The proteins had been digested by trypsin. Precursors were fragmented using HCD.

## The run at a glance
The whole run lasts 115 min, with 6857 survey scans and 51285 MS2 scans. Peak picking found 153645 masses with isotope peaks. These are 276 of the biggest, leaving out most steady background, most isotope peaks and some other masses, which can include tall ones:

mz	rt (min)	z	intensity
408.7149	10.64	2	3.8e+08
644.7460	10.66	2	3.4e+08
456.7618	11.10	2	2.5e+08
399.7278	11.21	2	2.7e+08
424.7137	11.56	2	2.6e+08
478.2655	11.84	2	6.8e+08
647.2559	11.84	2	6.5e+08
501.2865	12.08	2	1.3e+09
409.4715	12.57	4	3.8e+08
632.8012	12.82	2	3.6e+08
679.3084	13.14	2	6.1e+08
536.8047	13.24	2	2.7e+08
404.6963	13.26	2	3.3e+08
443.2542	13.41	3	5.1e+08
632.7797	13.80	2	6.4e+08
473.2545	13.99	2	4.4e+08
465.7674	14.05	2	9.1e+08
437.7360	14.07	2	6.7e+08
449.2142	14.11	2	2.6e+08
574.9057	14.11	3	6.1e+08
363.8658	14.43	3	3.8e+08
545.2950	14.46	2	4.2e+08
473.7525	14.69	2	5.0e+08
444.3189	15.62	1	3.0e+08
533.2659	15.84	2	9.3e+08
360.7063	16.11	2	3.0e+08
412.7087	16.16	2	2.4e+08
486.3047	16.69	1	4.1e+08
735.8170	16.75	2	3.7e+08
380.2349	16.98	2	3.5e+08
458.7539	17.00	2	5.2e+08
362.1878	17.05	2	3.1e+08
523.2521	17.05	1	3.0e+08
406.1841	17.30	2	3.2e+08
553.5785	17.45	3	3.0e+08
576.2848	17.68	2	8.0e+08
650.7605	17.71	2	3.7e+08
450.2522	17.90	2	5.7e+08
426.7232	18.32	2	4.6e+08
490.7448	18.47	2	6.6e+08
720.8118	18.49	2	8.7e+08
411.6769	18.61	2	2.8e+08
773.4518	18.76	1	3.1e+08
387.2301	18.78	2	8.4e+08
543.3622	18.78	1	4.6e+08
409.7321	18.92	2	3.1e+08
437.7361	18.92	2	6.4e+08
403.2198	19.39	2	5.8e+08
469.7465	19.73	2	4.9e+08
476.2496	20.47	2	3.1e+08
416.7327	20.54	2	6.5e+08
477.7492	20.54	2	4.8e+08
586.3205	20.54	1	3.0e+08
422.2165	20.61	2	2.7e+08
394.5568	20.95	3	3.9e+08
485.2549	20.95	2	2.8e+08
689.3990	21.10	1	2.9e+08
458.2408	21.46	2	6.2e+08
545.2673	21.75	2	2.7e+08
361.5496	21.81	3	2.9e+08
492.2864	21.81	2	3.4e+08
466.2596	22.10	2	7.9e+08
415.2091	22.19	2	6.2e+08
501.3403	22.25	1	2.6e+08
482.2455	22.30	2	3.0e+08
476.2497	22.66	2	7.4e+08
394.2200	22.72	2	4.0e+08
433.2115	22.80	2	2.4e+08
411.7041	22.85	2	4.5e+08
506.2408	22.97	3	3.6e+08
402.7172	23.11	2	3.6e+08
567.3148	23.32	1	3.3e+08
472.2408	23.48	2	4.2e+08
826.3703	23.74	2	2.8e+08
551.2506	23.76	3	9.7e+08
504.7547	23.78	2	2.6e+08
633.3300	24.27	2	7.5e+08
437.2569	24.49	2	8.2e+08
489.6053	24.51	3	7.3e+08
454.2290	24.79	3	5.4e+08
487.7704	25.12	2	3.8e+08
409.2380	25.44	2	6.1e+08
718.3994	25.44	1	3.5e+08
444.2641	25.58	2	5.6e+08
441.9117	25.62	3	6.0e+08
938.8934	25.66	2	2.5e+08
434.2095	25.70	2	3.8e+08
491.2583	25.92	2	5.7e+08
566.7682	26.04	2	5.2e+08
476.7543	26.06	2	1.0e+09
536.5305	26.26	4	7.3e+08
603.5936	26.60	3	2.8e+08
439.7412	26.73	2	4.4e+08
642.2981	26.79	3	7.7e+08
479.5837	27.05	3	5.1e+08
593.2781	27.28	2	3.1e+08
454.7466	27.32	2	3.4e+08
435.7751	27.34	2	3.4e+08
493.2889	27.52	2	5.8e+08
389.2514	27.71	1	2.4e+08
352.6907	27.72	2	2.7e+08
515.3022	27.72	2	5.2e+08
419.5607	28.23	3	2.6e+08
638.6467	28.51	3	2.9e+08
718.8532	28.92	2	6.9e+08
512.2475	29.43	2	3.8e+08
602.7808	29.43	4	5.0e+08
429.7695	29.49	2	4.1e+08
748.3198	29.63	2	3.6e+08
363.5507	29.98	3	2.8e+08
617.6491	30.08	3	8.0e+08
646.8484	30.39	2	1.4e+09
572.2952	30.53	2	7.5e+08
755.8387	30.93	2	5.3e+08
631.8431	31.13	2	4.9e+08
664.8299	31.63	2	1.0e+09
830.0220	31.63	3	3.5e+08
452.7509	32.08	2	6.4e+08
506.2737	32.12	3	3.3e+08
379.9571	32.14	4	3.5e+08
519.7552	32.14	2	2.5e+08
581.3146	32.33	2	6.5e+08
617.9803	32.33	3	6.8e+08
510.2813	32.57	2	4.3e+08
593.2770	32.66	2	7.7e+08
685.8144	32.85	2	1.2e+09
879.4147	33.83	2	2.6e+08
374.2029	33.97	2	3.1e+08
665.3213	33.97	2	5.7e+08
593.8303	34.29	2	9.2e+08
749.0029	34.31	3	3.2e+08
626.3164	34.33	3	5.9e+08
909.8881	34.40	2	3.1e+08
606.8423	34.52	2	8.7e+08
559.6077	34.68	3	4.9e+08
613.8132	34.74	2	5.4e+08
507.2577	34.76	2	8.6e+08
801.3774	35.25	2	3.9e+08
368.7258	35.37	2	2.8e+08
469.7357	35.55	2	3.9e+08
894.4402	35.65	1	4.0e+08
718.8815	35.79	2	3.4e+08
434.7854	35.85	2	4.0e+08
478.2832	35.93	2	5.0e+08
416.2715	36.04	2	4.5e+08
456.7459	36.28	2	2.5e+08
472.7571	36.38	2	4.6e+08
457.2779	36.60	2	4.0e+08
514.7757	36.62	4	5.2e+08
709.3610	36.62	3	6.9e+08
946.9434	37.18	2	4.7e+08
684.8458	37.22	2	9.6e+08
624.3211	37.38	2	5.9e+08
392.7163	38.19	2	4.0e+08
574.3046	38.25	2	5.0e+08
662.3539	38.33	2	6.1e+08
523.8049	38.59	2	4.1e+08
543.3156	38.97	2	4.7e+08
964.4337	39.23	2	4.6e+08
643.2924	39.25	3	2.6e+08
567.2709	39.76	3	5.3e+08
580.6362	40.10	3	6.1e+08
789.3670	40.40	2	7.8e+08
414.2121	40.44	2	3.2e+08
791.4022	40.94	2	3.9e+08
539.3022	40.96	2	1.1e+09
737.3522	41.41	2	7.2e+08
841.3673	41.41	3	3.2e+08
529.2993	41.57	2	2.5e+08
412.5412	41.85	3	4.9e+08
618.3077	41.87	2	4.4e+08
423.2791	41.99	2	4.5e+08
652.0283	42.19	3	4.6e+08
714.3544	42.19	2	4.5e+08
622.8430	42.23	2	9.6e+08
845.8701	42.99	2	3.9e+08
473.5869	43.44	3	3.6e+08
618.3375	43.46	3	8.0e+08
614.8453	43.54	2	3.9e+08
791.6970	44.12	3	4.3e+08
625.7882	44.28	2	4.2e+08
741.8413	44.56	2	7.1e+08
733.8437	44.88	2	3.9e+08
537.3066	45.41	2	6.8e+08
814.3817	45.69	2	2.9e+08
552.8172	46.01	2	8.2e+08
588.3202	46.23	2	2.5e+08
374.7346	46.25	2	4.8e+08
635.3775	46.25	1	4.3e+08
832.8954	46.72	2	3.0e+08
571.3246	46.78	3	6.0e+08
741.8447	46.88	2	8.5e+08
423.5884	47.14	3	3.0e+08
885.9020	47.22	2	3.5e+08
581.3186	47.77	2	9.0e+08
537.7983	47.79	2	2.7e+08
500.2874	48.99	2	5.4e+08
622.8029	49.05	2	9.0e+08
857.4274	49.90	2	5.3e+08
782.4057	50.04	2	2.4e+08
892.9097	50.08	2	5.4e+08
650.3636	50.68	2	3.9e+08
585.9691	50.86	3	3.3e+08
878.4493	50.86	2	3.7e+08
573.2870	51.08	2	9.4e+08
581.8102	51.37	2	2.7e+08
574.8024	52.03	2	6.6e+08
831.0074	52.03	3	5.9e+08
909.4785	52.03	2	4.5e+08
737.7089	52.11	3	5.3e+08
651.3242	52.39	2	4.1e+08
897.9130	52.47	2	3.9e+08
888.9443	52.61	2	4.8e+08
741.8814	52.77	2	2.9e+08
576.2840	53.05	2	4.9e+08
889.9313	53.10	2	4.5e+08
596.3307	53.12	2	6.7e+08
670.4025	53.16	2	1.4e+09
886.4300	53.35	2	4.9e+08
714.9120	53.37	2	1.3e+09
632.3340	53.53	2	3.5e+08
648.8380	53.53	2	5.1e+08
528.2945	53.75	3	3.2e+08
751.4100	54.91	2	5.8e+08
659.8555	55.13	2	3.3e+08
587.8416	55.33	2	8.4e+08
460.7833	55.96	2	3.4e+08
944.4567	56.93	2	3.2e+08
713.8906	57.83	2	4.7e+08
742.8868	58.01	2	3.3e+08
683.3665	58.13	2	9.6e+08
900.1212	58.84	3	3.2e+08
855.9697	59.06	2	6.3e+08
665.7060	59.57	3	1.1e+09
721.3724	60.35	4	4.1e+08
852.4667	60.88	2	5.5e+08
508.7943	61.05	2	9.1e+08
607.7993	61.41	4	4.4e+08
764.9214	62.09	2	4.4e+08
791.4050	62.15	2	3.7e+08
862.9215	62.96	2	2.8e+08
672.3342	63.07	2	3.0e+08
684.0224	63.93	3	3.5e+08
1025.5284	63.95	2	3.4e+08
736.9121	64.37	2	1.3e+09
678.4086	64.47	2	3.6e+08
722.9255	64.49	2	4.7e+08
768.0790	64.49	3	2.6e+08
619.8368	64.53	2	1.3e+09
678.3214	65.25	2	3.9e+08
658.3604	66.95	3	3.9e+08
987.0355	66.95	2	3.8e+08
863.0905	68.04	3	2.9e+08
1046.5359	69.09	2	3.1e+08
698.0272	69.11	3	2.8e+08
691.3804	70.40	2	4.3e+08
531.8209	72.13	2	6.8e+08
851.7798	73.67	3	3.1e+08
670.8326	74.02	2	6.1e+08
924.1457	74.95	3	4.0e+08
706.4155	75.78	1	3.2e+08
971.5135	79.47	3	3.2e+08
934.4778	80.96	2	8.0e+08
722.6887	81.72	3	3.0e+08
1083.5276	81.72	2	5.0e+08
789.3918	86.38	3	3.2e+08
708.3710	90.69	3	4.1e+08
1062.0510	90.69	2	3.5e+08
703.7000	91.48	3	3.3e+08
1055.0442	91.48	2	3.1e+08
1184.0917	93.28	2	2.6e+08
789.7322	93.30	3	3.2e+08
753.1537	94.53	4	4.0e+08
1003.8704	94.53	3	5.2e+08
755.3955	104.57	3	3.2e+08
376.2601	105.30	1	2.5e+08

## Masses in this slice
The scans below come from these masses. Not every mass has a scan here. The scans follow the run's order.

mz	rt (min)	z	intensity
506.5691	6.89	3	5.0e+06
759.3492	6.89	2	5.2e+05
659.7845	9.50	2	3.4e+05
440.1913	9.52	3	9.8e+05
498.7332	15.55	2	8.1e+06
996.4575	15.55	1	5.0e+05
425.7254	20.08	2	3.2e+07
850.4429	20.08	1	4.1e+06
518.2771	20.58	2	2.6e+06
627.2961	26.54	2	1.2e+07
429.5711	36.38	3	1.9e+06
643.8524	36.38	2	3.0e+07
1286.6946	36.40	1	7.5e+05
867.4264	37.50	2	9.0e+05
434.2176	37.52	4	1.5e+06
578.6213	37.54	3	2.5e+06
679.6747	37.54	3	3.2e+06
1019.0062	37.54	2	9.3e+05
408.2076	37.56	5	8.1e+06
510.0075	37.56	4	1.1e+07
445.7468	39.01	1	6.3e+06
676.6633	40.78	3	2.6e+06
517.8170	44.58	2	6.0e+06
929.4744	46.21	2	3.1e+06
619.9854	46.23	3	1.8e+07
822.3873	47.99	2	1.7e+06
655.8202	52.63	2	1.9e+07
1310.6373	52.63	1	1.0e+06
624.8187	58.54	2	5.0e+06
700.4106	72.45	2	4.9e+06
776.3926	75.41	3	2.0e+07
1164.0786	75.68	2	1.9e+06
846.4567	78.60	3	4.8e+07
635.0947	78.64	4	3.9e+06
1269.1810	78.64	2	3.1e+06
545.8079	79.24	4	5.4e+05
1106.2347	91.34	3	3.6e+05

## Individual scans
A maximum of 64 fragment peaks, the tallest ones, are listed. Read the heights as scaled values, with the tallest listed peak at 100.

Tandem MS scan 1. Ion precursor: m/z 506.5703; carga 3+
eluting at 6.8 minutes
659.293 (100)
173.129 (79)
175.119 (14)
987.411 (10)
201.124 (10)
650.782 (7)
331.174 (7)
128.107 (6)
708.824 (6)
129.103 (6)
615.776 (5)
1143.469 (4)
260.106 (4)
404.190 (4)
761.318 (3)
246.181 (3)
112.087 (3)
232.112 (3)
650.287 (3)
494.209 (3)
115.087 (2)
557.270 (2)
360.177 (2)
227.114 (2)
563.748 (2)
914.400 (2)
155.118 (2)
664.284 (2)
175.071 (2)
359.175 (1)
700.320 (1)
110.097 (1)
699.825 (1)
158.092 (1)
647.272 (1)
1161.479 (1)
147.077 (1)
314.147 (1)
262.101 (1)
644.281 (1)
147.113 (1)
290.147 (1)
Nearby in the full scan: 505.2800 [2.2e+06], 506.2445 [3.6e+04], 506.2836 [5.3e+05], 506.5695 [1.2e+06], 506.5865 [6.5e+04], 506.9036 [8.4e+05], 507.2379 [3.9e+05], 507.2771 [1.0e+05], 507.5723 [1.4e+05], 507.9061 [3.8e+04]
Peptide: TVSSRPENNENDR
ID confidence: 0.99
Peak identities: 659.293: y11^2+, 173.129: a2, 175.119: y1, 987.411: y8, 201.124: b2, 650.782: y11-17^2+, 331.174: internal-SSR, 708.824: y12^2+, 615.776: y10^2+, 404.190: y3, 761.318: y6, 112.087: imm(R-17), 650.287: y11-18^2+, 494.209: y8^2+, 563.748: y9-17^2+, 175.071: internal-SS, 700.320: y12-17^2+, 699.825: y12-18^2+, 158.092: y1-17, 647.272: y5, 147.077: internal-SS-28, 290.147: y2

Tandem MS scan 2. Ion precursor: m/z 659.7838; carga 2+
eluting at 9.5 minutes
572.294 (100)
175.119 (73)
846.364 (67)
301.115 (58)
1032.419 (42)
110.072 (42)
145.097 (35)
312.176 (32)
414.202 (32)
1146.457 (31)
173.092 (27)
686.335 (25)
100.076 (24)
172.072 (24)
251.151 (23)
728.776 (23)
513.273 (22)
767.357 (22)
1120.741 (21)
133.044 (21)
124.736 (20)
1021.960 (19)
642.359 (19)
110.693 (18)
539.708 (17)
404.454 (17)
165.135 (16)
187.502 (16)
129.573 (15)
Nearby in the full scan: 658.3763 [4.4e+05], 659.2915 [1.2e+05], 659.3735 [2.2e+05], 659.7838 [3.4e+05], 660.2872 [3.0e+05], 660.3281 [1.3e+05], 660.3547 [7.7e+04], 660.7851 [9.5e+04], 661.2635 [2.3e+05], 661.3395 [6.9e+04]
Peptide: ATNGEC[+57.0215]NPYHR
ID confidence: 0.99
Peak identities: 572.294: y4, 175.119: y1, 846.364: y6, 301.115: internal-NGE, 1032.419: y8, 110.072: imm(H), 145.097: a2, 312.176: y2, 1146.457: y9, 173.092: b2, 686.335: y5, 172.072: internal-NG, 133.044: imm(C(cam))

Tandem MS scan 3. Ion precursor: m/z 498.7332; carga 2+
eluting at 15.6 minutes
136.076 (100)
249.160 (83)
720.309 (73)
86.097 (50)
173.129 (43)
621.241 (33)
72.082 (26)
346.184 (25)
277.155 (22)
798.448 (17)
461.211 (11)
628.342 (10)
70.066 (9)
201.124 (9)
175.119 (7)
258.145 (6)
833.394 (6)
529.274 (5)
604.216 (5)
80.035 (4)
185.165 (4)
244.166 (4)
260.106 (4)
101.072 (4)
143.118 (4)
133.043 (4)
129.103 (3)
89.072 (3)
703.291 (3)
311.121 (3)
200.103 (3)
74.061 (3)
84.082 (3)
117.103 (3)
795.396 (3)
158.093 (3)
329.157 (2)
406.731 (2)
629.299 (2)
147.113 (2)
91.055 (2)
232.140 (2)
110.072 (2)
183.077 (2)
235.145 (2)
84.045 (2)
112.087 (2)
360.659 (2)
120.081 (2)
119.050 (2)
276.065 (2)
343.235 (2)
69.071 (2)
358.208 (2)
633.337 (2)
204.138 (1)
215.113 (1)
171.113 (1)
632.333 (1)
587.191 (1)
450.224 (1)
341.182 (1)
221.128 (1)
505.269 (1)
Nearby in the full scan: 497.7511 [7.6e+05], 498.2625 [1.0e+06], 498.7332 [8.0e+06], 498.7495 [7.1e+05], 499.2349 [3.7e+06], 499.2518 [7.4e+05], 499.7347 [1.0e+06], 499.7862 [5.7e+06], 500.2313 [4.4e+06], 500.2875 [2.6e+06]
Peptide: YIVC[+57.0215]DNGR
ID confidence: 0.99
Peak identities: 136.076: imm(Y), 249.160: a2, 720.309: y6, 86.097: imm(L/I), 621.241: y5, 72.082: imm(V), 346.184: y3, 277.155: b2, 461.211: y4, 175.119: y1, 833.394: y7, 604.216: y5-17, 260.106: internal-VC[+57.0215], 133.043: imm(C(cam)), 311.121: y5^2+, 158.093: y1-17, 329.157: y3-17, 232.140: y2, 112.087: imm(R-17), 360.659: y6^2+, 276.065: internal-C[+57.0215]D, 358.208: b3-18, 215.113: y2-17

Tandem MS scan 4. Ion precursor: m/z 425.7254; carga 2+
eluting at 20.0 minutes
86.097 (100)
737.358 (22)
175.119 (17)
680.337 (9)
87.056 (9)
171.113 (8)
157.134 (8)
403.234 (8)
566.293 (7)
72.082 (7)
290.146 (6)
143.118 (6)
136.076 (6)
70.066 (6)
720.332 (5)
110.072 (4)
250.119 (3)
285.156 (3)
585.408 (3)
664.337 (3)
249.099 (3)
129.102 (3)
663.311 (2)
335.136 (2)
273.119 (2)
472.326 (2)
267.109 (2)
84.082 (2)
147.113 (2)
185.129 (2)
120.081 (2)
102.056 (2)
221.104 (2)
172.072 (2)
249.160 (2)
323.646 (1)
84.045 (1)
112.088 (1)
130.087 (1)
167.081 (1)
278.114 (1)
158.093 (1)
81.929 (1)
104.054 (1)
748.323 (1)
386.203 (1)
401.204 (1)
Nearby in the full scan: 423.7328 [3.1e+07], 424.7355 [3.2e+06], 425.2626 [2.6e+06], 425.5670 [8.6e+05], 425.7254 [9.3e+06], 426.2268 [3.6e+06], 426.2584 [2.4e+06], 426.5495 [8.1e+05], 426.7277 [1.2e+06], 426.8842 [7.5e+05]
Peptide: LGNYIDR
ID confidence: 0.99
Peak identities: 86.097: imm(L/I), 737.358: y6, 175.119: y1, 680.337: y5, 87.056: imm(N), 171.113: b2, 403.234: y3, 566.293: y4, 290.146: y2, 143.118: a2, 136.076: imm(Y), 720.332: y6-17, 250.119: internal-NY-28, 285.156: b3, 663.311: y5-17, 335.136: internal-GNY, 273.119: y2-17, 172.072: internal-GN, 112.088: imm(R-17), 278.114: internal-NY, 158.093: y1-17, 386.203: y3-17

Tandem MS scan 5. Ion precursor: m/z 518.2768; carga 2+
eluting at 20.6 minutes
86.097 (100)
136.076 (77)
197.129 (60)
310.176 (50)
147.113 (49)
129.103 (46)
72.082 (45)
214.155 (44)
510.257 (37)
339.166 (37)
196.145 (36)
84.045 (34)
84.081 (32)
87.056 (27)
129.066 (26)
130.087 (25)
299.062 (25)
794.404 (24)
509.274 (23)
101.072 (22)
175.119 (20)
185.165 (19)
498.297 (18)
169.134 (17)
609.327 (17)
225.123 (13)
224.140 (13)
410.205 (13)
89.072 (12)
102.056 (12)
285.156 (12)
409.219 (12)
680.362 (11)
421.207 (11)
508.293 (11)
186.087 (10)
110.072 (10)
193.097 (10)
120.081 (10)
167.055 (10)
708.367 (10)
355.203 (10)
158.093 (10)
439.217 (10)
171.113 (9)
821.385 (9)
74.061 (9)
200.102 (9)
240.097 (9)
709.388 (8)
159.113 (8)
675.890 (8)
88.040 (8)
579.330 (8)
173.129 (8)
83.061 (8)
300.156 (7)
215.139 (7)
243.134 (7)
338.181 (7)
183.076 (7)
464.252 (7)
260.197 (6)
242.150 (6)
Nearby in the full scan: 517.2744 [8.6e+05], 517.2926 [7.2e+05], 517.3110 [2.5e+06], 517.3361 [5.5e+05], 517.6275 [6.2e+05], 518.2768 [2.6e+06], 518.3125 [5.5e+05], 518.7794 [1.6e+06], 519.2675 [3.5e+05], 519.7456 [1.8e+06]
Peptide: QINAVAEYK
ID confidence: 0.99
Peak identities: 86.097: imm(L/I), 136.076: imm(Y), 310.176: y2, 147.113: y1, 129.103: y1-18, 72.082: imm(V), 214.155: a2, 510.257: y4, 339.166: b3-17, 84.045: imm(E-18), 84.081: imm(K-17), 87.056: imm(N), 130.087: y1-17, 794.404: y7, 509.274: p-18^2+, 101.072: a1, 609.327: y5, 225.123: b2-17, 224.140: b2-18, 410.205: b4-17, 102.056: imm(E), 285.156: internal-NAV, 409.219: b4-18, 680.362: y6, 421.207: y3-18, 508.293: b5-18, 186.087: internal-NA, 708.367: b7-18, 158.093: internal-NA-28, 439.217: y3, 171.113: internal-AV, 579.330: b6-18, 300.156: internal-VAE, 338.181: b3-18, 242.150: b2

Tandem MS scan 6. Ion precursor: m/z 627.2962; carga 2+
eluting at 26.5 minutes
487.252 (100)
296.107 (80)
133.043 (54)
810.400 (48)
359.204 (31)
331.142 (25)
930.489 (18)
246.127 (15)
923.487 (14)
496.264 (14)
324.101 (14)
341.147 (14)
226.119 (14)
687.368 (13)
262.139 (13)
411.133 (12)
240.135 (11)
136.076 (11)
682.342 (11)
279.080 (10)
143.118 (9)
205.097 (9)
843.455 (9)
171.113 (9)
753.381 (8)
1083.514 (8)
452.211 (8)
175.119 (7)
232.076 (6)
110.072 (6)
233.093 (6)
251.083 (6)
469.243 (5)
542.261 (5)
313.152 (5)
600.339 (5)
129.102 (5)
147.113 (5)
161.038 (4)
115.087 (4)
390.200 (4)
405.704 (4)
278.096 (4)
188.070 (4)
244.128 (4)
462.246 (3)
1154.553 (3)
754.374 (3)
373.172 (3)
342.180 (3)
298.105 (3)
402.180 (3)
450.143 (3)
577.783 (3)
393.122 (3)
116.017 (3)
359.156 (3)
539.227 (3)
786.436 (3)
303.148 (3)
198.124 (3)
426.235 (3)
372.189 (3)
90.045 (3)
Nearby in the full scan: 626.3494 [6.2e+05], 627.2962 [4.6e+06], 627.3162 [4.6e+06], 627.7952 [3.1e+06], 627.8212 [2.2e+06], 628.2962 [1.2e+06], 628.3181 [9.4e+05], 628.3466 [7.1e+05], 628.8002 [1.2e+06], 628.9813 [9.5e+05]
Peptide: C[+57.0215]YSGVSIPQDK
ID confidence: 0.99
Peak identities: 487.252: y4, 296.107: a2, 133.043: a1, 930.489: y9, 324.101: b2, 341.147: internal-PQD, 226.119: internal-PQ, 687.368: y6, 262.139: y2, 411.133: b3, 136.076: imm(Y), 843.455: y8, 469.243: y4-18, 600.339: y5, 129.102: y1-18, 147.113: y1, 390.200: y3, 244.128: y2-18, 373.172: y3-17, 450.143: b4-18, 393.122: b3-18, 786.436: y7, 198.124: internal-PQ-28, 426.235: internal-SIPQ, 372.189: y3-18
Apparently also in the isolation window: VAC[+57.0215]IGAWHPSR [z=2] - 171.113: b2, 175.119: y1, 331.142: b3, 359.204: y3, 496.264: y4, 682.342: y5, 753.381: y6, 810.400: y7, 923.487: y8, 1083.514: y9, 1154.553: y10

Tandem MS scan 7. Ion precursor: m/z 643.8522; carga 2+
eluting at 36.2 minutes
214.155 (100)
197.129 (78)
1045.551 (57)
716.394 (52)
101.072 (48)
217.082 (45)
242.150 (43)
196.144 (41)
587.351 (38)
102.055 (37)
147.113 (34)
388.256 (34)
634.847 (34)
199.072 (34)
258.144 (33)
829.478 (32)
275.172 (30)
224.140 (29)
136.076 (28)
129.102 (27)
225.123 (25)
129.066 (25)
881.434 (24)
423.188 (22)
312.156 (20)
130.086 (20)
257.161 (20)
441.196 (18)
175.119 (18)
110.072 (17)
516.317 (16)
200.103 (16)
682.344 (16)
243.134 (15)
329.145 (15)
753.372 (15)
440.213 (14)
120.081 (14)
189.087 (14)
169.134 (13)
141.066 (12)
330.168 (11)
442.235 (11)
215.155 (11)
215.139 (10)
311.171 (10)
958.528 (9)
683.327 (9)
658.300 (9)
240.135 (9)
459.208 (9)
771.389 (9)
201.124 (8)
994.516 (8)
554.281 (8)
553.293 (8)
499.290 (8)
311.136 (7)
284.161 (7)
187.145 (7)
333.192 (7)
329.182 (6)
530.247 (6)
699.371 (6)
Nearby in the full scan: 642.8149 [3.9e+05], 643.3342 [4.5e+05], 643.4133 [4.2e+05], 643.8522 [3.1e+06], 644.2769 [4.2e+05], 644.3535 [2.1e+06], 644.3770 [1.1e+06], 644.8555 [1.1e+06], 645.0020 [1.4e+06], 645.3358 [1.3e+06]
Peptide: QLSELEAQIQK
ID confidence: 0.99
Peak identities: 214.155: a2, 1045.551: y9, 716.394: y6, 101.072: a1, 217.082: internal-SE, 242.150: b2, 587.351: y5, 102.055: imm(E), 147.113: y1, 388.256: y3, 634.847: p-18^2+, 199.072: internal-SE-18, 258.144: y2-17, 829.478: y7, 275.172: y2, 224.140: b2-18, 129.102: y1-18, 225.123: b2-17, 881.434: b8-18, 312.156: b3-17, 130.086: y1-17, 257.161: y2-18, 441.196: b4-17, 516.317: y4, 200.103: internal-AQ, 682.344: b6-18, 243.134: internal-EL, 329.145: internal-EAQ, 753.372: b7-18, 440.213: b4-18, 189.087: internal-SE-28, 330.168: internal-LSE, 215.139: internal-EL-28, 311.171: b3-18, 958.528: y8, 683.327: b6-17, 459.208: internal-SELE, 771.389: b7, 201.124: internal-LS, 994.516: b9-18, 554.281: b5-17, 553.293: b5-18, 499.290: y4-17, 311.136: internal-EAQ-18, 329.182: b3, 699.371: y6-17

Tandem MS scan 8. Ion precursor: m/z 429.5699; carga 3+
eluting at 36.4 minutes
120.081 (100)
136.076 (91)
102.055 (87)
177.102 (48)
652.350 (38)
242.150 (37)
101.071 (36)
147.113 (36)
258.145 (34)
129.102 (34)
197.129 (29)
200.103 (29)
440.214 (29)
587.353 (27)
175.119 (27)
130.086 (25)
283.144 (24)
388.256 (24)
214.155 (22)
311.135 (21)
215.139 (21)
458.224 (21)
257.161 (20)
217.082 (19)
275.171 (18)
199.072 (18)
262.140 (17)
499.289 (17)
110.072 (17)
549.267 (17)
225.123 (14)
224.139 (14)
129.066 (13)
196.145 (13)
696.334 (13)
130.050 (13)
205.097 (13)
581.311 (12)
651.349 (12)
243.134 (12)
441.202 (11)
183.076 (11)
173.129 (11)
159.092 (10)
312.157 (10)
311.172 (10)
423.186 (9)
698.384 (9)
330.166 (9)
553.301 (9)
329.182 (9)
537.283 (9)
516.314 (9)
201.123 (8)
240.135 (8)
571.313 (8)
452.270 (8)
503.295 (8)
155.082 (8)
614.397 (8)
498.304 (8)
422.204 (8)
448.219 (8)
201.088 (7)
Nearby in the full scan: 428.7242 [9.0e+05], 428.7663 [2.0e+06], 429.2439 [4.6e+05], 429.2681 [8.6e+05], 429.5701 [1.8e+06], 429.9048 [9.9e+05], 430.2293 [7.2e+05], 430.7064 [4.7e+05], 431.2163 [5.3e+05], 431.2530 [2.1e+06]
Same neutral mass as scan 7, at another charge and at about the same time. Shared peaks include scan 7's b2, b3, y1, y2, y3, y4 and y5.
Peptide: QLSELEAQIQK
ID confidence: 0.99
Peak identities: 102.055: imm(E), 242.150: b2, 101.071: a1, 147.113: y1, 258.145: y2-17, 129.102: y1-18, 440.214: b4-18, 587.353: y5, 130.086: y1-17, 388.256: y3, 214.155: a2, 458.224: b4, 257.161: y2-18, 275.171: y2, 499.289: y4-17, 225.123: b2-17, 224.139: b2-18, 441.202: b4-17, 312.157: b3-17, 311.172: b3-18, 698.384: y6-18, 330.166: internal-LSE, 553.301: b5-18, 329.182: b3, 516.314: y4, 571.313: b5, 498.304: y4-18

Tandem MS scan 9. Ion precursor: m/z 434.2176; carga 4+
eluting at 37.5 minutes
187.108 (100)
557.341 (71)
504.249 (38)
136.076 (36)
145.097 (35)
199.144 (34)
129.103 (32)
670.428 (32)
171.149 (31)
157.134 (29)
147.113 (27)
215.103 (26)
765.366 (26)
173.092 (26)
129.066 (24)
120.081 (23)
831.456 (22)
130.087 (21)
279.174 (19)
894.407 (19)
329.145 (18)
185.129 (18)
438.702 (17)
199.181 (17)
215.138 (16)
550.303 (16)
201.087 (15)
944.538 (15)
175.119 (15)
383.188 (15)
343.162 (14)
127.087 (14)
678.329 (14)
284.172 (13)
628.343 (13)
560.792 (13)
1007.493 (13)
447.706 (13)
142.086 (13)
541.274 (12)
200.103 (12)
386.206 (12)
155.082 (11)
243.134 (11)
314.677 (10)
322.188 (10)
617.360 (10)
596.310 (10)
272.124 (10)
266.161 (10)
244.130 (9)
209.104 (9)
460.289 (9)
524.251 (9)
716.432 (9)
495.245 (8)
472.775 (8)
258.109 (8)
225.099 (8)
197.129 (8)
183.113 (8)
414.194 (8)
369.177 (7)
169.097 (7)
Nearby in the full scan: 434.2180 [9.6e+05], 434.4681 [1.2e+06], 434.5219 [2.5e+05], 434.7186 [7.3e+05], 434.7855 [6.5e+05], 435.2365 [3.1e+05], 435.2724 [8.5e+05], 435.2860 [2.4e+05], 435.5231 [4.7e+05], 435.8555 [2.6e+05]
Peptide: DVAGAEALLESHQEHK
ID confidence: 0.99
Peak identities: 187.108: a2, 504.249: y8^2+, 129.103: y1-18, 147.113: y1, 215.103: b2, 765.366: y6, 130.087: y1-17, 894.407: y7, 329.145: internal-AGAE, 438.702: y7-18^2+, 383.188: y6^2+, 343.162: b4, 678.329: y5, 284.172: y2, 560.792: y9^2+, 1007.493: y8, 447.706: y7^2+, 541.274: y4, 200.103: internal-AGA, 386.206: a5, 596.310: y10^2+, 272.124: internal-AEA, 266.161: y2-18, 524.251: y4-17, 495.245: y8-18^2+, 258.109: internal-GAE, 414.194: b5

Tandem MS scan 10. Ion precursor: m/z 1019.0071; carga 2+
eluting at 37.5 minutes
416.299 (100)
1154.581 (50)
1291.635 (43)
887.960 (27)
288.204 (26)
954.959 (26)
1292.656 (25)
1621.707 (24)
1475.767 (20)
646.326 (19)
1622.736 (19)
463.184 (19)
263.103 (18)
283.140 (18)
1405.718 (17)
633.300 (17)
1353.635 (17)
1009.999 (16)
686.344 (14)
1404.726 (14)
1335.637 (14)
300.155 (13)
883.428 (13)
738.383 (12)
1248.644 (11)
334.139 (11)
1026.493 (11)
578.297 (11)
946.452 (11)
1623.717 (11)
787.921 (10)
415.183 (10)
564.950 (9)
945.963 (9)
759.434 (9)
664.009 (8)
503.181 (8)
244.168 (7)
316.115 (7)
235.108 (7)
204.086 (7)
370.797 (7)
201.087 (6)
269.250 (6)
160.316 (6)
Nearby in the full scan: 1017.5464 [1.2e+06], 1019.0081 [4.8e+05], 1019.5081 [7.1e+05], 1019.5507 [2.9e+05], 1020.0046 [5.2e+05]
Peptide: FDAEVALHHEEVEDLRK
ID confidence: 0.99
Peak identities: 416.299: y3, 1154.581: y9, 1291.635: y10, 887.960: y15^2+, 1621.707: b14, 1475.767: y12, 646.326: y10^2+, 463.184: b4, 263.103: b2, 1405.718: y11 M+1, 1009.999: p-18^2+, 1404.726: y11, 300.155: internal-AEV, 883.428: b8, 738.383: y12^2+, 334.139: b3, 787.921: y13^2+, 415.183: internal-DAEV, 945.963: b16^2+, 759.434: y6, 316.115: internal-DAE, 235.108: a2, 201.087: internal-AE

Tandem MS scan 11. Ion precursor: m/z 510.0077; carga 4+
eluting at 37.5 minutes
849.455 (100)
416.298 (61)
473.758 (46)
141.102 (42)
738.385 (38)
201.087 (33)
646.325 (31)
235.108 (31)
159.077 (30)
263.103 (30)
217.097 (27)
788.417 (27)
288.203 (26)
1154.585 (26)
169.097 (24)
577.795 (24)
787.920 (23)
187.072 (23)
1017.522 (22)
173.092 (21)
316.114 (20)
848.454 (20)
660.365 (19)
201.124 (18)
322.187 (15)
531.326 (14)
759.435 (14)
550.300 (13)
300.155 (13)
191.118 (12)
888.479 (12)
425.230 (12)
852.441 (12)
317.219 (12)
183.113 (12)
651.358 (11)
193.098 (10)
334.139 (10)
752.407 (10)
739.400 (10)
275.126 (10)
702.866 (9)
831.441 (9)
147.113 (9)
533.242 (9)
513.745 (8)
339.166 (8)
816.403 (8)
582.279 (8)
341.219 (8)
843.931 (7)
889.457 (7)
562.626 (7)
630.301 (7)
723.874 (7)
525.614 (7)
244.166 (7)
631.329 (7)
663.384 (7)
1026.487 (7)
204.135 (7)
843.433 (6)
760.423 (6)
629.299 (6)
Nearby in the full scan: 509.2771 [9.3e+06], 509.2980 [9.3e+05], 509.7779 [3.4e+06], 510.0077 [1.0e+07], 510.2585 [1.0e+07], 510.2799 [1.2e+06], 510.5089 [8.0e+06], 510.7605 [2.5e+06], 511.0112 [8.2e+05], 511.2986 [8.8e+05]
The same neutral mass as scan 10, at another charge and at about the same time. Recurring here: scan 10's b2, b3, y3, y6, y9, y10^2+, y12^2+ and y13^2+.
Peptide: FDAEVALHHEEVEDLRK
ID confidence: 0.99
Peak identities: 416.298: y3, 738.385: y12^2+, 646.325: y10^2+, 235.108: a2, 263.103: b2, 788.417: y13^2+ M+1, 1154.585: y9, 577.795: y9^2+, 787.920: y13^2+, 1017.522: y8, 316.114: internal-DAE, 660.365: y5, 322.187: internal-ALH, 531.326: y4, 759.435: y6, 300.155: internal-AEV, 888.479: y7, 852.441: y14^2+, 334.139: b3, 702.866: y11^2+, 147.113: y1, 843.931: y14-17^2+, 525.614: y13^3+, 843.433: y14-18^2+

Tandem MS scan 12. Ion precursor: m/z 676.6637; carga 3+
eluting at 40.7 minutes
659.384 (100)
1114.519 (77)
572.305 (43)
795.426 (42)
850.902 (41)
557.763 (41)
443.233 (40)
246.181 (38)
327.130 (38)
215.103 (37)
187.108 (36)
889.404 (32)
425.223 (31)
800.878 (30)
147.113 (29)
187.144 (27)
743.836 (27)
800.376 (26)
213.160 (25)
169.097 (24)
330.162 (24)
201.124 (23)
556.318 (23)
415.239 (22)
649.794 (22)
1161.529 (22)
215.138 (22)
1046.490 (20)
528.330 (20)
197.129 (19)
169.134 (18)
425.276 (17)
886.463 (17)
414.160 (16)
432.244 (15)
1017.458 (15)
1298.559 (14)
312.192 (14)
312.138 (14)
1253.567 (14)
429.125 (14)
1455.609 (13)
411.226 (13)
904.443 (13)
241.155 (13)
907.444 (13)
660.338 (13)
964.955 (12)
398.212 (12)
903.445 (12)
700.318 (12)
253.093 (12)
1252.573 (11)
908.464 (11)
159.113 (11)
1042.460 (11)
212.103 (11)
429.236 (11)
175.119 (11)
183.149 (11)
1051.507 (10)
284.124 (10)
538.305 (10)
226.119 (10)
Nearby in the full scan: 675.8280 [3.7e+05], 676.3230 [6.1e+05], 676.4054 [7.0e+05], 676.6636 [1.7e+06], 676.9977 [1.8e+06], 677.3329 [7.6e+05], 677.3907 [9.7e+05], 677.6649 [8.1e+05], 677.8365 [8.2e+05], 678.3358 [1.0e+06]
Peptide: VDITLSTHDC[+57.0215]GGLSPNDVK
ID confidence: 0.99
Peak identities: 572.305: y5, 850.902: y16^2+, 246.181: y2, 327.130: internal-PND, 215.103: b2, 187.108: a2, 425.223: b8-18^2+, 800.878: y15^2+ M+1, 147.113: y1, 743.836: y14^2+, 800.376: y15^2+, 649.794: y12^2+, 1161.529: y11, 1046.490: y10, 886.463: y9, 414.160: internal-SPND, 411.226: b4-18, 907.444: y17^2+, 964.955: y18^2+, 700.318: y13^2+, 429.236: b4

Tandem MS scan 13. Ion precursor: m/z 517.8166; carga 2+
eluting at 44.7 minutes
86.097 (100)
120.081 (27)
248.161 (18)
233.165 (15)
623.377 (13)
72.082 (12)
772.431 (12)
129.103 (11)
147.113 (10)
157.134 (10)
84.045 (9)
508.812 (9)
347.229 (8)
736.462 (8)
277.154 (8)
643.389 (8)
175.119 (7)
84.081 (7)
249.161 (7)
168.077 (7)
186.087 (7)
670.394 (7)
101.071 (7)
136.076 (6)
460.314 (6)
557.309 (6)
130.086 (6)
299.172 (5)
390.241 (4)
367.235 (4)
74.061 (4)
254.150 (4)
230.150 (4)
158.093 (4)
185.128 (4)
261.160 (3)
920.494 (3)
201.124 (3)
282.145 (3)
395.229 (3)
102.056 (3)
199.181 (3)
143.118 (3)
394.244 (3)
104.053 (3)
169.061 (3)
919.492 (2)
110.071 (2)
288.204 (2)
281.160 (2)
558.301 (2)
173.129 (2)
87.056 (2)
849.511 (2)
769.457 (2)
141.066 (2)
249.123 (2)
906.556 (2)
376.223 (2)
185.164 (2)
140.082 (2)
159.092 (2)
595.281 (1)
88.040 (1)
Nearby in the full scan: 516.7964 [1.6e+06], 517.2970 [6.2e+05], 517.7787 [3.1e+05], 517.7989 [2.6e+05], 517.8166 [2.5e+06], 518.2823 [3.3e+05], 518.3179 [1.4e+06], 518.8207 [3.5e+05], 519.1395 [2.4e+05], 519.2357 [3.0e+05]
Peptide: QGIIYLVTK
ID confidence: 0.99
Peak identities: 86.097: imm(L/I), 248.161: y2, 623.377: y5, 72.082: imm(V), 129.103: y1-18, 147.113: y1, 84.045: imm(Q-17), 508.812: p-18^2+, 347.229: y3, 736.462: y6, 277.154: internal-IY, 84.081: imm(K-17), 249.161: internal-IY-28, 168.077: b2-18, 186.087: b2, 670.394: b6-18, 101.071: a1, 136.076: imm(Y), 460.314: y4, 557.309: b5-18, 130.086: y1-17, 299.172: b3, 390.241: internal-IIY, 74.061: imm(T), 230.150: y2-18, 158.093: a2, 201.124: internal-VT, 282.145: b3-17, 395.229: b4-17, 394.244: b4-18, 169.061: b2-17, 281.160: b3-18, 173.129: internal-VT-28, 769.457: b7-18, 376.223: internal-YLV

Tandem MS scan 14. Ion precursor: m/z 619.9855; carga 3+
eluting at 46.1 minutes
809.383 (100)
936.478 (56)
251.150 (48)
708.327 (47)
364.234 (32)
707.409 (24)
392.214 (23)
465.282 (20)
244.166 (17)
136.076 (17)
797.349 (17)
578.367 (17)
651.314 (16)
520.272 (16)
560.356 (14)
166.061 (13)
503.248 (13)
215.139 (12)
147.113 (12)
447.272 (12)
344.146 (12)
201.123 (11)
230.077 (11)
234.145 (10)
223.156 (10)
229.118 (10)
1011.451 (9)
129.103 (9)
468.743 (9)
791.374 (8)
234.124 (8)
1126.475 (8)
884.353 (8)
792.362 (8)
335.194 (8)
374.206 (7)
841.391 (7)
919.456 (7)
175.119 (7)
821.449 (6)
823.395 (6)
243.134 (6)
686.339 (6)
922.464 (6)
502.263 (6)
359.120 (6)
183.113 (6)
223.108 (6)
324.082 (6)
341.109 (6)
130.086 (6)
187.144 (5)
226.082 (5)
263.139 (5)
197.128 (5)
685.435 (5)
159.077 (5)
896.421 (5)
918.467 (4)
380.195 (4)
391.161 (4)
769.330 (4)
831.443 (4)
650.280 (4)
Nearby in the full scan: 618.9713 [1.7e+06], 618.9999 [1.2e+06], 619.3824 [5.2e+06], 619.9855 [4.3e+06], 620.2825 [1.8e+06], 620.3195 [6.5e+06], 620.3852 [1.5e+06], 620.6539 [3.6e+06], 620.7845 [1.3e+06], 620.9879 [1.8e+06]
Peptide: IHLTLENDITGMQGTSK
ID confidence: 0.99
Peak identities: 809.383: y8, 936.478: b8, 251.150: b2, 364.234: b3, 707.409: b6, 392.214: y4, 465.282: b4, 578.367: b5, 651.314: y6, 520.272: y5, 560.356: b5-18, 503.248: y5-17, 215.139: internal-LT, 147.113: y1, 447.272: b4-18, 201.123: internal-DI-28, 230.077: internal-ND, 234.145: y2, 223.156: a2, 229.118: internal-DI, 129.103: y1-18, 468.743: b8^2+, 791.374: y8-18, 792.362: y8-17, 335.194: y3, 374.206: y4-18, 919.456: b8-17, 821.449: b7, 243.134: internal-LE, 922.464: y9, 502.263: y5-18, 359.120: internal-END, 341.109: internal-END-18, 130.086: y1-17, 187.144: internal-LT-28, 197.128: internal-LT-18, 159.077: internal-TG, 918.467: b8-18

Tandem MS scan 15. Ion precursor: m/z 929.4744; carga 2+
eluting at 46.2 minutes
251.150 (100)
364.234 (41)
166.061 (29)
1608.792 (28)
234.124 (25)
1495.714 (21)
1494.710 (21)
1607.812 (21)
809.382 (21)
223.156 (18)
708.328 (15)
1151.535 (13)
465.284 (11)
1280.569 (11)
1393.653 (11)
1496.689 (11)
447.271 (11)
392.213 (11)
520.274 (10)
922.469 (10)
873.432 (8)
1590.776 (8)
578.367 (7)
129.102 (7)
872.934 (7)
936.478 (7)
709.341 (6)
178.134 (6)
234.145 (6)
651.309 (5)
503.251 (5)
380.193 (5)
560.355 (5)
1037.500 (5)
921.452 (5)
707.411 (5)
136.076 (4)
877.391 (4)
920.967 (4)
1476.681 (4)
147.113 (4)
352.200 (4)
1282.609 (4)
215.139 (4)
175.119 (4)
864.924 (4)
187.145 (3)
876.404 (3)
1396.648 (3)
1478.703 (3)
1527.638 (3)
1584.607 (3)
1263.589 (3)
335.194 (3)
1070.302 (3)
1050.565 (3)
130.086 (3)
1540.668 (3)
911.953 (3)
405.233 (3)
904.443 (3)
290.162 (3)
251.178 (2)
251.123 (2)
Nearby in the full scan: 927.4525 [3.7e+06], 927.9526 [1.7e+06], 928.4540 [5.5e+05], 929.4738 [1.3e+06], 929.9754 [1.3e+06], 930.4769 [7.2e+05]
The same neutral mass as scan 14, at another charge and at about the same time. Recurring here: scan 14's y1, y2, y3, y4, y5, y6, y8 and y9.
Peptide: IHLTLENDITGMQGTSK
ID confidence: 0.99
Peak identities: 251.150: b2, 364.234: b3, 1495.714: y14 M+1, 1494.710: y14, 1607.812: y15, 809.382: y8, 223.156: a2, 708.328: y7, 1151.535: y11, 465.284: b4, 1280.569: y12, 1393.653: y13, 447.271: b4-18, 392.213: y4, 520.274: y5, 922.469: y9, 873.432: y16^2+ M+1, 1590.776: y15-17, 578.367: b5, 129.102: y1-18, 872.934: y16^2+, 936.478: b8, 234.145: y2, 651.309: y6, 503.251: y5-17, 560.355: b5-18, 1037.500: y10, 707.411: b6, 920.967: p-17^2+, 1476.681: y14-18, 147.113: y1, 352.200: internal-HLT, 215.139: internal-LT, 187.145: internal-LT-28, 335.194: y3, 130.086: y1-17

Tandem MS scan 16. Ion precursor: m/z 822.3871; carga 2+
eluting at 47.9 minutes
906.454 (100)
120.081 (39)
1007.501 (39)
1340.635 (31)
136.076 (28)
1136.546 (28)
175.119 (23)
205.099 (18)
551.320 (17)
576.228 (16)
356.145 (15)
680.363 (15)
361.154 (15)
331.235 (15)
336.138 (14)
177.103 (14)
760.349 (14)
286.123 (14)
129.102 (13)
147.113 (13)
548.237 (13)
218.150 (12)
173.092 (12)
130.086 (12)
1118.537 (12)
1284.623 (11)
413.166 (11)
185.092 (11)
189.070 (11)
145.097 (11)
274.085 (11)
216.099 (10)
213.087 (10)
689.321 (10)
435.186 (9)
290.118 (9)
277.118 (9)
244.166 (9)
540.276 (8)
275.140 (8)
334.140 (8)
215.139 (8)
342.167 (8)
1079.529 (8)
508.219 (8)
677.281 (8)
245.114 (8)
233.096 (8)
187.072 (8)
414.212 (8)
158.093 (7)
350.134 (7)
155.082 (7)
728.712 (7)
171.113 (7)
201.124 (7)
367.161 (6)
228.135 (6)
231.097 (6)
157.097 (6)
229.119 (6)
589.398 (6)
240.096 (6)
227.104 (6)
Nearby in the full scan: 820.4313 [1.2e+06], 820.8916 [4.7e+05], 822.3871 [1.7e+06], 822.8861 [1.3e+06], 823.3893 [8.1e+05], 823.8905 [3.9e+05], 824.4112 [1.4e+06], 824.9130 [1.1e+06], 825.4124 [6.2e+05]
Peptide: ATMGFETPEEGYLAK
ID confidence: 0.99
Peak identities: 906.454: y8, 120.081: imm(F), 1007.501: y9, 1340.635: y12, 136.076: imm(Y), 1136.546: y10, 205.099: internal-GF, 551.320: y5, 576.228: internal-PEEGY, 356.145: internal-PEE, 680.363: y6, 361.154: b4, 331.235: y3, 336.138: internal-MGF, 177.103: internal-GF-28, 286.123: b3-18, 129.102: y1-18, 147.113: y1, 218.150: y2, 173.092: b2, 130.086: y1-17, 1118.537: y10-18, 413.166: internal-PEEG, 189.070: internal-MG, 145.097: a2, 213.087: internal-ET-18, 435.186: internal-GFET, 290.118: internal-TMG, 277.118: internal-FE, 334.140: internal-GFE, 508.219: b5, 233.096: internal-TM, 187.072: internal-EG, 350.134: internal-EGY, 155.082: b2-18, 201.124: y2-17, 231.097: internal-ET, 227.104: internal-PE

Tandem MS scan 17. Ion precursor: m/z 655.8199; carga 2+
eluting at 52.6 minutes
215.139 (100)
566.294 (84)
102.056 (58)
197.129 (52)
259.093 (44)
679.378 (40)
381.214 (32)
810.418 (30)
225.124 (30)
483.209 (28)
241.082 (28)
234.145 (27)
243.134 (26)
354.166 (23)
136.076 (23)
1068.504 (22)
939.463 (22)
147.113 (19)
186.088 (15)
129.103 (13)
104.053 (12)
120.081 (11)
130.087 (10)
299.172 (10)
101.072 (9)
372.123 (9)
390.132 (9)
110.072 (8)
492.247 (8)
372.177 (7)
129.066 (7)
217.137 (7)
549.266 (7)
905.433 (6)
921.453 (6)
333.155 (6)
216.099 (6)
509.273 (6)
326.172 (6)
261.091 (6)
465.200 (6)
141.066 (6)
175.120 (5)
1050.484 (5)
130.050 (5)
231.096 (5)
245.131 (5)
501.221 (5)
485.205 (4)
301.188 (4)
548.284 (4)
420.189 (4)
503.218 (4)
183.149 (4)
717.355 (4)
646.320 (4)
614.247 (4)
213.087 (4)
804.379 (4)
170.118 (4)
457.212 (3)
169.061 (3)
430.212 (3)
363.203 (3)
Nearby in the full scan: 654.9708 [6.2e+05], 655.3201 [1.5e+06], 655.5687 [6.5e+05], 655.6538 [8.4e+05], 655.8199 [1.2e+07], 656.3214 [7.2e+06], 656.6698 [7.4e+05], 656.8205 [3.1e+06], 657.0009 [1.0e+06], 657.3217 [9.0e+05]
Peptide: ELEEMIGQFSK
ID confidence: 0.99
Peak identities: 215.139: a2, 566.294: y5, 102.056: a1, 259.093: internal-EE, 679.378: y6, 381.214: y3, 810.418: y7, 225.124: b2-18, 483.209: b4-18, 241.082: internal-EE-18, 234.145: y2, 243.134: b2, 354.166: b3-18, 1068.504: y9, 939.463: y8, 147.113: y1, 186.088: internal-GQ, 129.103: y1-18, 104.053: imm(M), 120.081: imm(F), 130.087: y1-17, 299.172: internal-IGQ, 101.072: imm(Q), 372.123: internal-EEM-18, 390.132: internal-EEM, 492.247: y4-17, 372.177: b3, 217.137: internal-MI-28, 549.266: y5-17, 921.453: y8-18, 333.155: internal-GQF, 509.273: y4, 261.091: internal-EM, 1050.484: y9-18, 231.096: internal-EE-28, 245.131: internal-MI, 501.221: b4, 548.284: y5-18, 420.189: internal-GQFS, 503.218: internal-LEEM, 614.247: b5-18, 430.212: internal-MIGQ, 363.203: y3-18

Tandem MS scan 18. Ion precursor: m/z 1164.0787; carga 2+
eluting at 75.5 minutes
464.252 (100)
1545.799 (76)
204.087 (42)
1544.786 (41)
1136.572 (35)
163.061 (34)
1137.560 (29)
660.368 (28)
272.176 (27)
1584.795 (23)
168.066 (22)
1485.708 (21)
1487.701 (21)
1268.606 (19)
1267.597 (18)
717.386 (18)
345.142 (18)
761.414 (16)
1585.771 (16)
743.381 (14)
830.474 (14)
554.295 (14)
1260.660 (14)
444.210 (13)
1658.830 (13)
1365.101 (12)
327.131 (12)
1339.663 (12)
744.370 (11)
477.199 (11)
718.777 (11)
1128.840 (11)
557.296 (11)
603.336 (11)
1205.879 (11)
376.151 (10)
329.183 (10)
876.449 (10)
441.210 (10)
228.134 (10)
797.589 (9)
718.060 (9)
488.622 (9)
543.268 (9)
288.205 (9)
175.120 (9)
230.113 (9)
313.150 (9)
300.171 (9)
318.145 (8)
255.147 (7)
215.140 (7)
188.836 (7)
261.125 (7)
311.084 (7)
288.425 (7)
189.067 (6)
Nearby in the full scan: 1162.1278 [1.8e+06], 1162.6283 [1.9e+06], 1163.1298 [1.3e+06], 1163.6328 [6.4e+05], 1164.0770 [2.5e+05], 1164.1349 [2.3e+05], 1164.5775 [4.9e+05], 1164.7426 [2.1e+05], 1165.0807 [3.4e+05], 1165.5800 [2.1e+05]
Peptide: WIDTQVVFAMPYDTPVPGYK
ID confidence: 0.90
Peak identities: 464.252: y4, 1136.572: y10, 660.368: y6, 272.176: a2, 1584.795: y14, 1485.708: y13, 1268.606: y11 M+1, 1267.597: y11, 345.142: internal-DTQ, 761.414: y7, 743.381: b6, 444.210: internal-DTQV, 327.131: internal-DTQ-18, 477.199: internal-PYDT, 376.151: internal-PYD, 329.183: internal-TQV, 876.449: y8, 300.171: b2, 318.145: internal-PGY

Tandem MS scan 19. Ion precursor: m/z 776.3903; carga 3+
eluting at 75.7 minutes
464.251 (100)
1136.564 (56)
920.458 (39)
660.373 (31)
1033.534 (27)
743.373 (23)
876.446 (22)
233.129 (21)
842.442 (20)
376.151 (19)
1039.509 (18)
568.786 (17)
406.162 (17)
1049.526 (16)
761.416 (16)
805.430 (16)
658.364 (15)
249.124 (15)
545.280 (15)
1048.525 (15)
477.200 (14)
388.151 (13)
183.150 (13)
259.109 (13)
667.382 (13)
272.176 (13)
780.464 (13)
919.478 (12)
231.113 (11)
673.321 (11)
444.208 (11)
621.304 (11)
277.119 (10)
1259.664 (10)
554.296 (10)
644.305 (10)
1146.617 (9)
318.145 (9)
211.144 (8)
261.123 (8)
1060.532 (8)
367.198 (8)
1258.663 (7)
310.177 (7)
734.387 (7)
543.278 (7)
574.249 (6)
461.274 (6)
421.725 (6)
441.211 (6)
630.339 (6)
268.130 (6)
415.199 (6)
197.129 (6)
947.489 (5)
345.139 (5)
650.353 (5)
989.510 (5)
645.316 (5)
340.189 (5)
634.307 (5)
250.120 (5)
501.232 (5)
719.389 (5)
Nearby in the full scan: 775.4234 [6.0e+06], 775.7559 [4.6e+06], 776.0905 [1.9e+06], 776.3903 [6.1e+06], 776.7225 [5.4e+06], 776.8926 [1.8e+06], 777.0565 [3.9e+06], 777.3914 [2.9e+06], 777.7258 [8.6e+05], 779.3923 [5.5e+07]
Same neutral mass as scan 18, in a different charge state and at about the same time. Shared peaks include scan 18's b6, y4, y6, y7, y8 and y10.
Peptide: WIDTQVVFAMPYDTPVPGYK
ID confidence: 0.99
Peak identities: 464.251: y4, 1136.564: y10, 660.373: y6, 743.373: b6, 876.446: y8, 233.129: internal-PY-28, 842.442: b7, 376.151: internal-PYD, 1039.509: y9, 568.786: y10^2+, 761.416: y7, 477.200: internal-PYDT, 272.176: a2, 673.321: internal-PYDTPV, 444.208: internal-DTQV, 644.305: b5, 318.145: internal-PGY, 261.123: internal-PY, 367.198: y3, 310.177: y2, 574.249: internal-PYDTP, 415.199: b3, 197.129: internal-PV, 345.139: internal-DTQ, 989.510: b8, 634.307: y11^2+
Apparently also in the isolation window: LPTNQLLPSTPIENFLNQQR [z=3] - 211.144: b2, 545.280: y4, 554.296: b5, 658.364: y5, 667.382: b6, 780.464: b7, 805.430: y6, 919.478: y7, 1048.525: y8, 1258.663: y10

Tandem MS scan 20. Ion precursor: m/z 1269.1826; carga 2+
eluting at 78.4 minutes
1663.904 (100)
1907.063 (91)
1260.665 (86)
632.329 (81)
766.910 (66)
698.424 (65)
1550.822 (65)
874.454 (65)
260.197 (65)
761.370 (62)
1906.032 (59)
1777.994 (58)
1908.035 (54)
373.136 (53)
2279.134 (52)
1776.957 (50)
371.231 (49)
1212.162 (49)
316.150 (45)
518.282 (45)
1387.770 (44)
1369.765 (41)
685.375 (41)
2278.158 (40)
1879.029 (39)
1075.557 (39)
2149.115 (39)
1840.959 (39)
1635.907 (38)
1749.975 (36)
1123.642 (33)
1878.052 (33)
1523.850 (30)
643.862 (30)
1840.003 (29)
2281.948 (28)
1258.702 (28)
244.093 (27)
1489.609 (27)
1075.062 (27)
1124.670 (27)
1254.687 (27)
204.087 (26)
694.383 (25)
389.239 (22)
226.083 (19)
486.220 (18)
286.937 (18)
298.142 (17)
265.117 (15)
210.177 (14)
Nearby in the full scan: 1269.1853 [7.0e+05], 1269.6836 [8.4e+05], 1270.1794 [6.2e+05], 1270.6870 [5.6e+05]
Peptide: DTVLIRPQTVYTYILENEELK
ID confidence: 0.99
Peak identities: 1663.904: b14, 1260.665: p-17^2+, 632.329: y5, 766.910: b13-18^2+, 698.424: b6, 1550.822: b13, 874.454: y7, 260.197: y2, 761.370: y6, 1906.032: b16, 373.136: internal-ENE, 371.231: y3-18, 316.150: b3, 518.282: y4, 1387.770: b12, 1369.765: b12-18, 685.375: b12-18^2+, 2278.158: b19, 1075.557: b18^2+ M+1, 2149.115: b18, 1635.907: a14, 1123.642: b10, 643.862: b11^2+, 244.093: internal-EN, 1075.062: b18^2+, 694.383: b12^2+, 389.239: y3, 226.083: internal-EN-18, 486.220: internal-LENE, 298.142: b3-18, 265.117: internal-YT

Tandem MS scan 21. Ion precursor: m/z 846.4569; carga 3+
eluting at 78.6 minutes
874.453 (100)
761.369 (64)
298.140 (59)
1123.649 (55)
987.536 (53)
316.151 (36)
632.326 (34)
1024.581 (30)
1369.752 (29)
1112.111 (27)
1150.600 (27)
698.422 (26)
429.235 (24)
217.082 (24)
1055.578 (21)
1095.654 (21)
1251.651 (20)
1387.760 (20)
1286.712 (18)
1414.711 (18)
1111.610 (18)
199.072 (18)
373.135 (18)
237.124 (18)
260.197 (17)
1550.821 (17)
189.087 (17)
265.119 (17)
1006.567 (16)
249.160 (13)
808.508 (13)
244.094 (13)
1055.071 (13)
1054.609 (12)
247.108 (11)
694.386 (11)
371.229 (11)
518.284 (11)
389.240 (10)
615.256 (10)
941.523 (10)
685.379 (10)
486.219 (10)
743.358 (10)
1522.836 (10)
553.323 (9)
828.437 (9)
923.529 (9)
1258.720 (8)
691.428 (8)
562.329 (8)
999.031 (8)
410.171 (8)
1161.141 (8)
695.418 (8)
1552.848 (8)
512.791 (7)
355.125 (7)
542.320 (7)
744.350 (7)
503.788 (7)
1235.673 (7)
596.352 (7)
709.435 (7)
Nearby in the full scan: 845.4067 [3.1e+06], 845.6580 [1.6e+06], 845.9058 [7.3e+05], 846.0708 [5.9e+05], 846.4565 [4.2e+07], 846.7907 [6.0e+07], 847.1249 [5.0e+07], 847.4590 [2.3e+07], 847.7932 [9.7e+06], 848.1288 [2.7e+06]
Same neutral mass as scan 20, in a different charge state and at about the same time. The peaks in common include scan 20's b12^2+, b13, y2, y3, y4, y5, y6 and y7.
Peptide: DTVLIRPQTVYTYILENEELK
ID confidence: 0.99
Peak identities: 874.453: y7, 761.369: y6, 298.140: b3-18, 1123.649: b10, 987.536: y8, 316.151: b3, 632.326: y5, 1024.581: b9, 1369.752: b12-18, 1112.111: y18^2+ M+1, 1150.600: y9, 698.422: b6, 429.235: b4, 217.082: b2, 1055.578: y17^2+ M+1, 1095.654: a10, 1251.651: y10, 1387.760: b12, 1286.712: b11, 1414.711: y11, 1111.610: y18^2+, 199.072: b2-18, 373.135: internal-ENE, 237.124: internal-YT-28, 260.197: y2, 1550.821: b13, 189.087: a2, 265.119: internal-YT, 1006.567: b9-18, 244.094: internal-EN, 1055.071: y17^2+, 247.108: internal-YT-18, 694.386: b12^2+, 371.229: y3-18, 518.284: y4, 389.240: y3, 685.379: b12-18^2+, 486.219: internal-LENE, 743.358: y6-18, 1522.836: a13, 553.323: b10-18^2+, 923.529: b8, 1258.720: a11, 562.329: b10^2+, 1161.141: y19^2+, 512.791: b9^2+, 355.125: internal-ENE-18, 542.320: b5, 744.350: y6-17, 503.788: b9-18^2+

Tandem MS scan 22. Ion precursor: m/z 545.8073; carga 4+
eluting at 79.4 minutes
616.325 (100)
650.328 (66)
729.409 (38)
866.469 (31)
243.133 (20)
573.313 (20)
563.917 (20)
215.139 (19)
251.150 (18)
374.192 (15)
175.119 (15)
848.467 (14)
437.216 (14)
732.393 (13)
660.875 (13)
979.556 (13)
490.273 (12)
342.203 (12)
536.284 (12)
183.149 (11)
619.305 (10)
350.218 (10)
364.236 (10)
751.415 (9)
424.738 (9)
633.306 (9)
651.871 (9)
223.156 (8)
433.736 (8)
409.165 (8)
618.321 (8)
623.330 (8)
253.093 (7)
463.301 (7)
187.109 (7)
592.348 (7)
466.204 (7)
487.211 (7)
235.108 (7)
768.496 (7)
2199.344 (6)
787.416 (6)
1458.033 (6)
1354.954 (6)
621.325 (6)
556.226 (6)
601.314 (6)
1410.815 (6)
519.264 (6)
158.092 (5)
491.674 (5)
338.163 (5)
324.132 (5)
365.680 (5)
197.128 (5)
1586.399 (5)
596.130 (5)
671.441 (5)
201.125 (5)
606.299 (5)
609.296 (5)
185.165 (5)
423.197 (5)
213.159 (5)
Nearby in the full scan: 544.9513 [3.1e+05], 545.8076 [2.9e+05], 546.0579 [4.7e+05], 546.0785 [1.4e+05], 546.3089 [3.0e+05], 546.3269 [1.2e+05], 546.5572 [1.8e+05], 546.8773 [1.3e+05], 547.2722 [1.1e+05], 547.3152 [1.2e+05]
Peptide: IAHDVNPLEIVLHLPALC[+57.0215]R
ID confidence: 0.99
Peak identities: 616.325: y5, 650.328: b6, 729.409: y6, 866.469: y7, 243.133: internal-LE, 215.139: internal-LE-28, 251.150: internal-LH, 374.192: b7^2+, 175.119: y1, 437.216: b4, 660.875: y11^2+, 979.556: y8, 490.273: y8^2+, 342.203: internal-EIV, 536.284: b5, 350.218: internal-VLH, 364.236: internal-LHL, 633.306: b6-17, 651.871: y11-18^2+, 223.156: internal-LH-28, 433.736: y7^2+, 253.093: internal-HD, 463.301: internal-IVLH, 466.204: internal-HDVN, 519.264: y4, 158.092: y1-17, 324.132: internal-AHD, 365.680: b7-17^2+, 185.165: internal-IV-28, 423.197: internal-AHDV, 213.159: internal-IV

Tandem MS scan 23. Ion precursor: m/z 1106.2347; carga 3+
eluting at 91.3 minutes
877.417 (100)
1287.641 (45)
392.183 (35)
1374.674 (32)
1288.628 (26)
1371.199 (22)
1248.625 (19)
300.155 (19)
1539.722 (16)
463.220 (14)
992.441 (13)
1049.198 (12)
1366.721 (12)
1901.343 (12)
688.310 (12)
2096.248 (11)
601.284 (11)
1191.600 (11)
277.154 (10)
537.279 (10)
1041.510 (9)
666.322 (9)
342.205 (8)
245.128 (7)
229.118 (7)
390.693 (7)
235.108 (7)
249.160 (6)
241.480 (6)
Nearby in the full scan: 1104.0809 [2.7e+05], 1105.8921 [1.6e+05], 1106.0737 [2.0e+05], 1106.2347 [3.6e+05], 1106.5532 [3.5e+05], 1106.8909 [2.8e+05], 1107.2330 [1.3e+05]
Peptide: YLDLAPFPPMHFIQSAISPVVDPNENFTR selected as M+1
ID confidence: 0.90
Peak identities: 877.417: y7, 1287.641: y11, 392.183: b3, 1374.674: y12, 1248.625: y22^2+, 300.155: internal-DLA, 992.441: y8, 1191.600: y21-17^2+, 277.154: b2, 537.279: y4, 666.322: y5, 342.205: internal-LDL, 245.128: internal-PF, 229.118: internal-LD, 390.693: y6^2+, 249.160: a2

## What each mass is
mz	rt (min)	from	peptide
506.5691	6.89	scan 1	TVSSRPENNENDR
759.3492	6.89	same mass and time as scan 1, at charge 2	TVSSRPENNENDR
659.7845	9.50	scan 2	ATNGEC[+57.0215]NPYHR
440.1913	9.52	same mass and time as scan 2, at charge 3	ATNGEC[+57.0215]NPYHR
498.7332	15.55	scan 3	YIVC[+57.0215]DNGR
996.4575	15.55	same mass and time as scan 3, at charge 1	YIVC[+57.0215]DNGR
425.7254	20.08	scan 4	LGNYIDR
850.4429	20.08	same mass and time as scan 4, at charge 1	LGNYIDR
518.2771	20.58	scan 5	QINAVAEYK
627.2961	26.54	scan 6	C[+57.0215]YSGVSIPQDK
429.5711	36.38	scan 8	QLSELEAQIQK
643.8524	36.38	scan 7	QLSELEAQIQK
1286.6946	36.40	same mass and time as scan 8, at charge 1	QLSELEAQIQK
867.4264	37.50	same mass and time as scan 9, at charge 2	DVAGAEALLESHQEHK
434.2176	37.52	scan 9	DVAGAEALLESHQEHK
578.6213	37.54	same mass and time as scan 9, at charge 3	DVAGAEALLESHQEHK
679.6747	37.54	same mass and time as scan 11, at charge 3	FDAEVALHHEEVEDLRK
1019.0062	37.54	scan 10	FDAEVALHHEEVEDLRK
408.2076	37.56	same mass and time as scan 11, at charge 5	FDAEVALHHEEVEDLRK
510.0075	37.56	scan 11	FDAEVALHHEEVEDLRK
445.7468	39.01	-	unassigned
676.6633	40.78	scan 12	VDITLSTHDC[+57.0215]GGLSPNDVK
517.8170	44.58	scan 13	QGIIYLVTK
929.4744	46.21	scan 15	IHLTLENDITGMQGTSK
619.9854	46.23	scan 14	IHLTLENDITGMQGTSK
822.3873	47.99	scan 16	ATMGFETPEEGYLAK
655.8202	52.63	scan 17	ELEEMIGQFSK
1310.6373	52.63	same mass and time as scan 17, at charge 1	ELEEMIGQFSK
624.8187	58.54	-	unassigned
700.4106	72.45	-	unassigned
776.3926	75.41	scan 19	WIDTQVVFAMPYDTPVPGYK
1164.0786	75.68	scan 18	WIDTQVVFAMPYDTPVPGYK
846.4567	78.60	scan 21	DTVLIRPQTVYTYILENEELK
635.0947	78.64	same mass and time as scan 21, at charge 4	DTVLIRPQTVYTYILENEELK
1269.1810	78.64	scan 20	DTVLIRPQTVYTYILENEELK
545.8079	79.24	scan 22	IAHDVNPLEIVLHLPALC[+57.0215]R
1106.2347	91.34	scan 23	YLDLAPFPPMHFIQSAISPVVDPNENFTR selected as M+1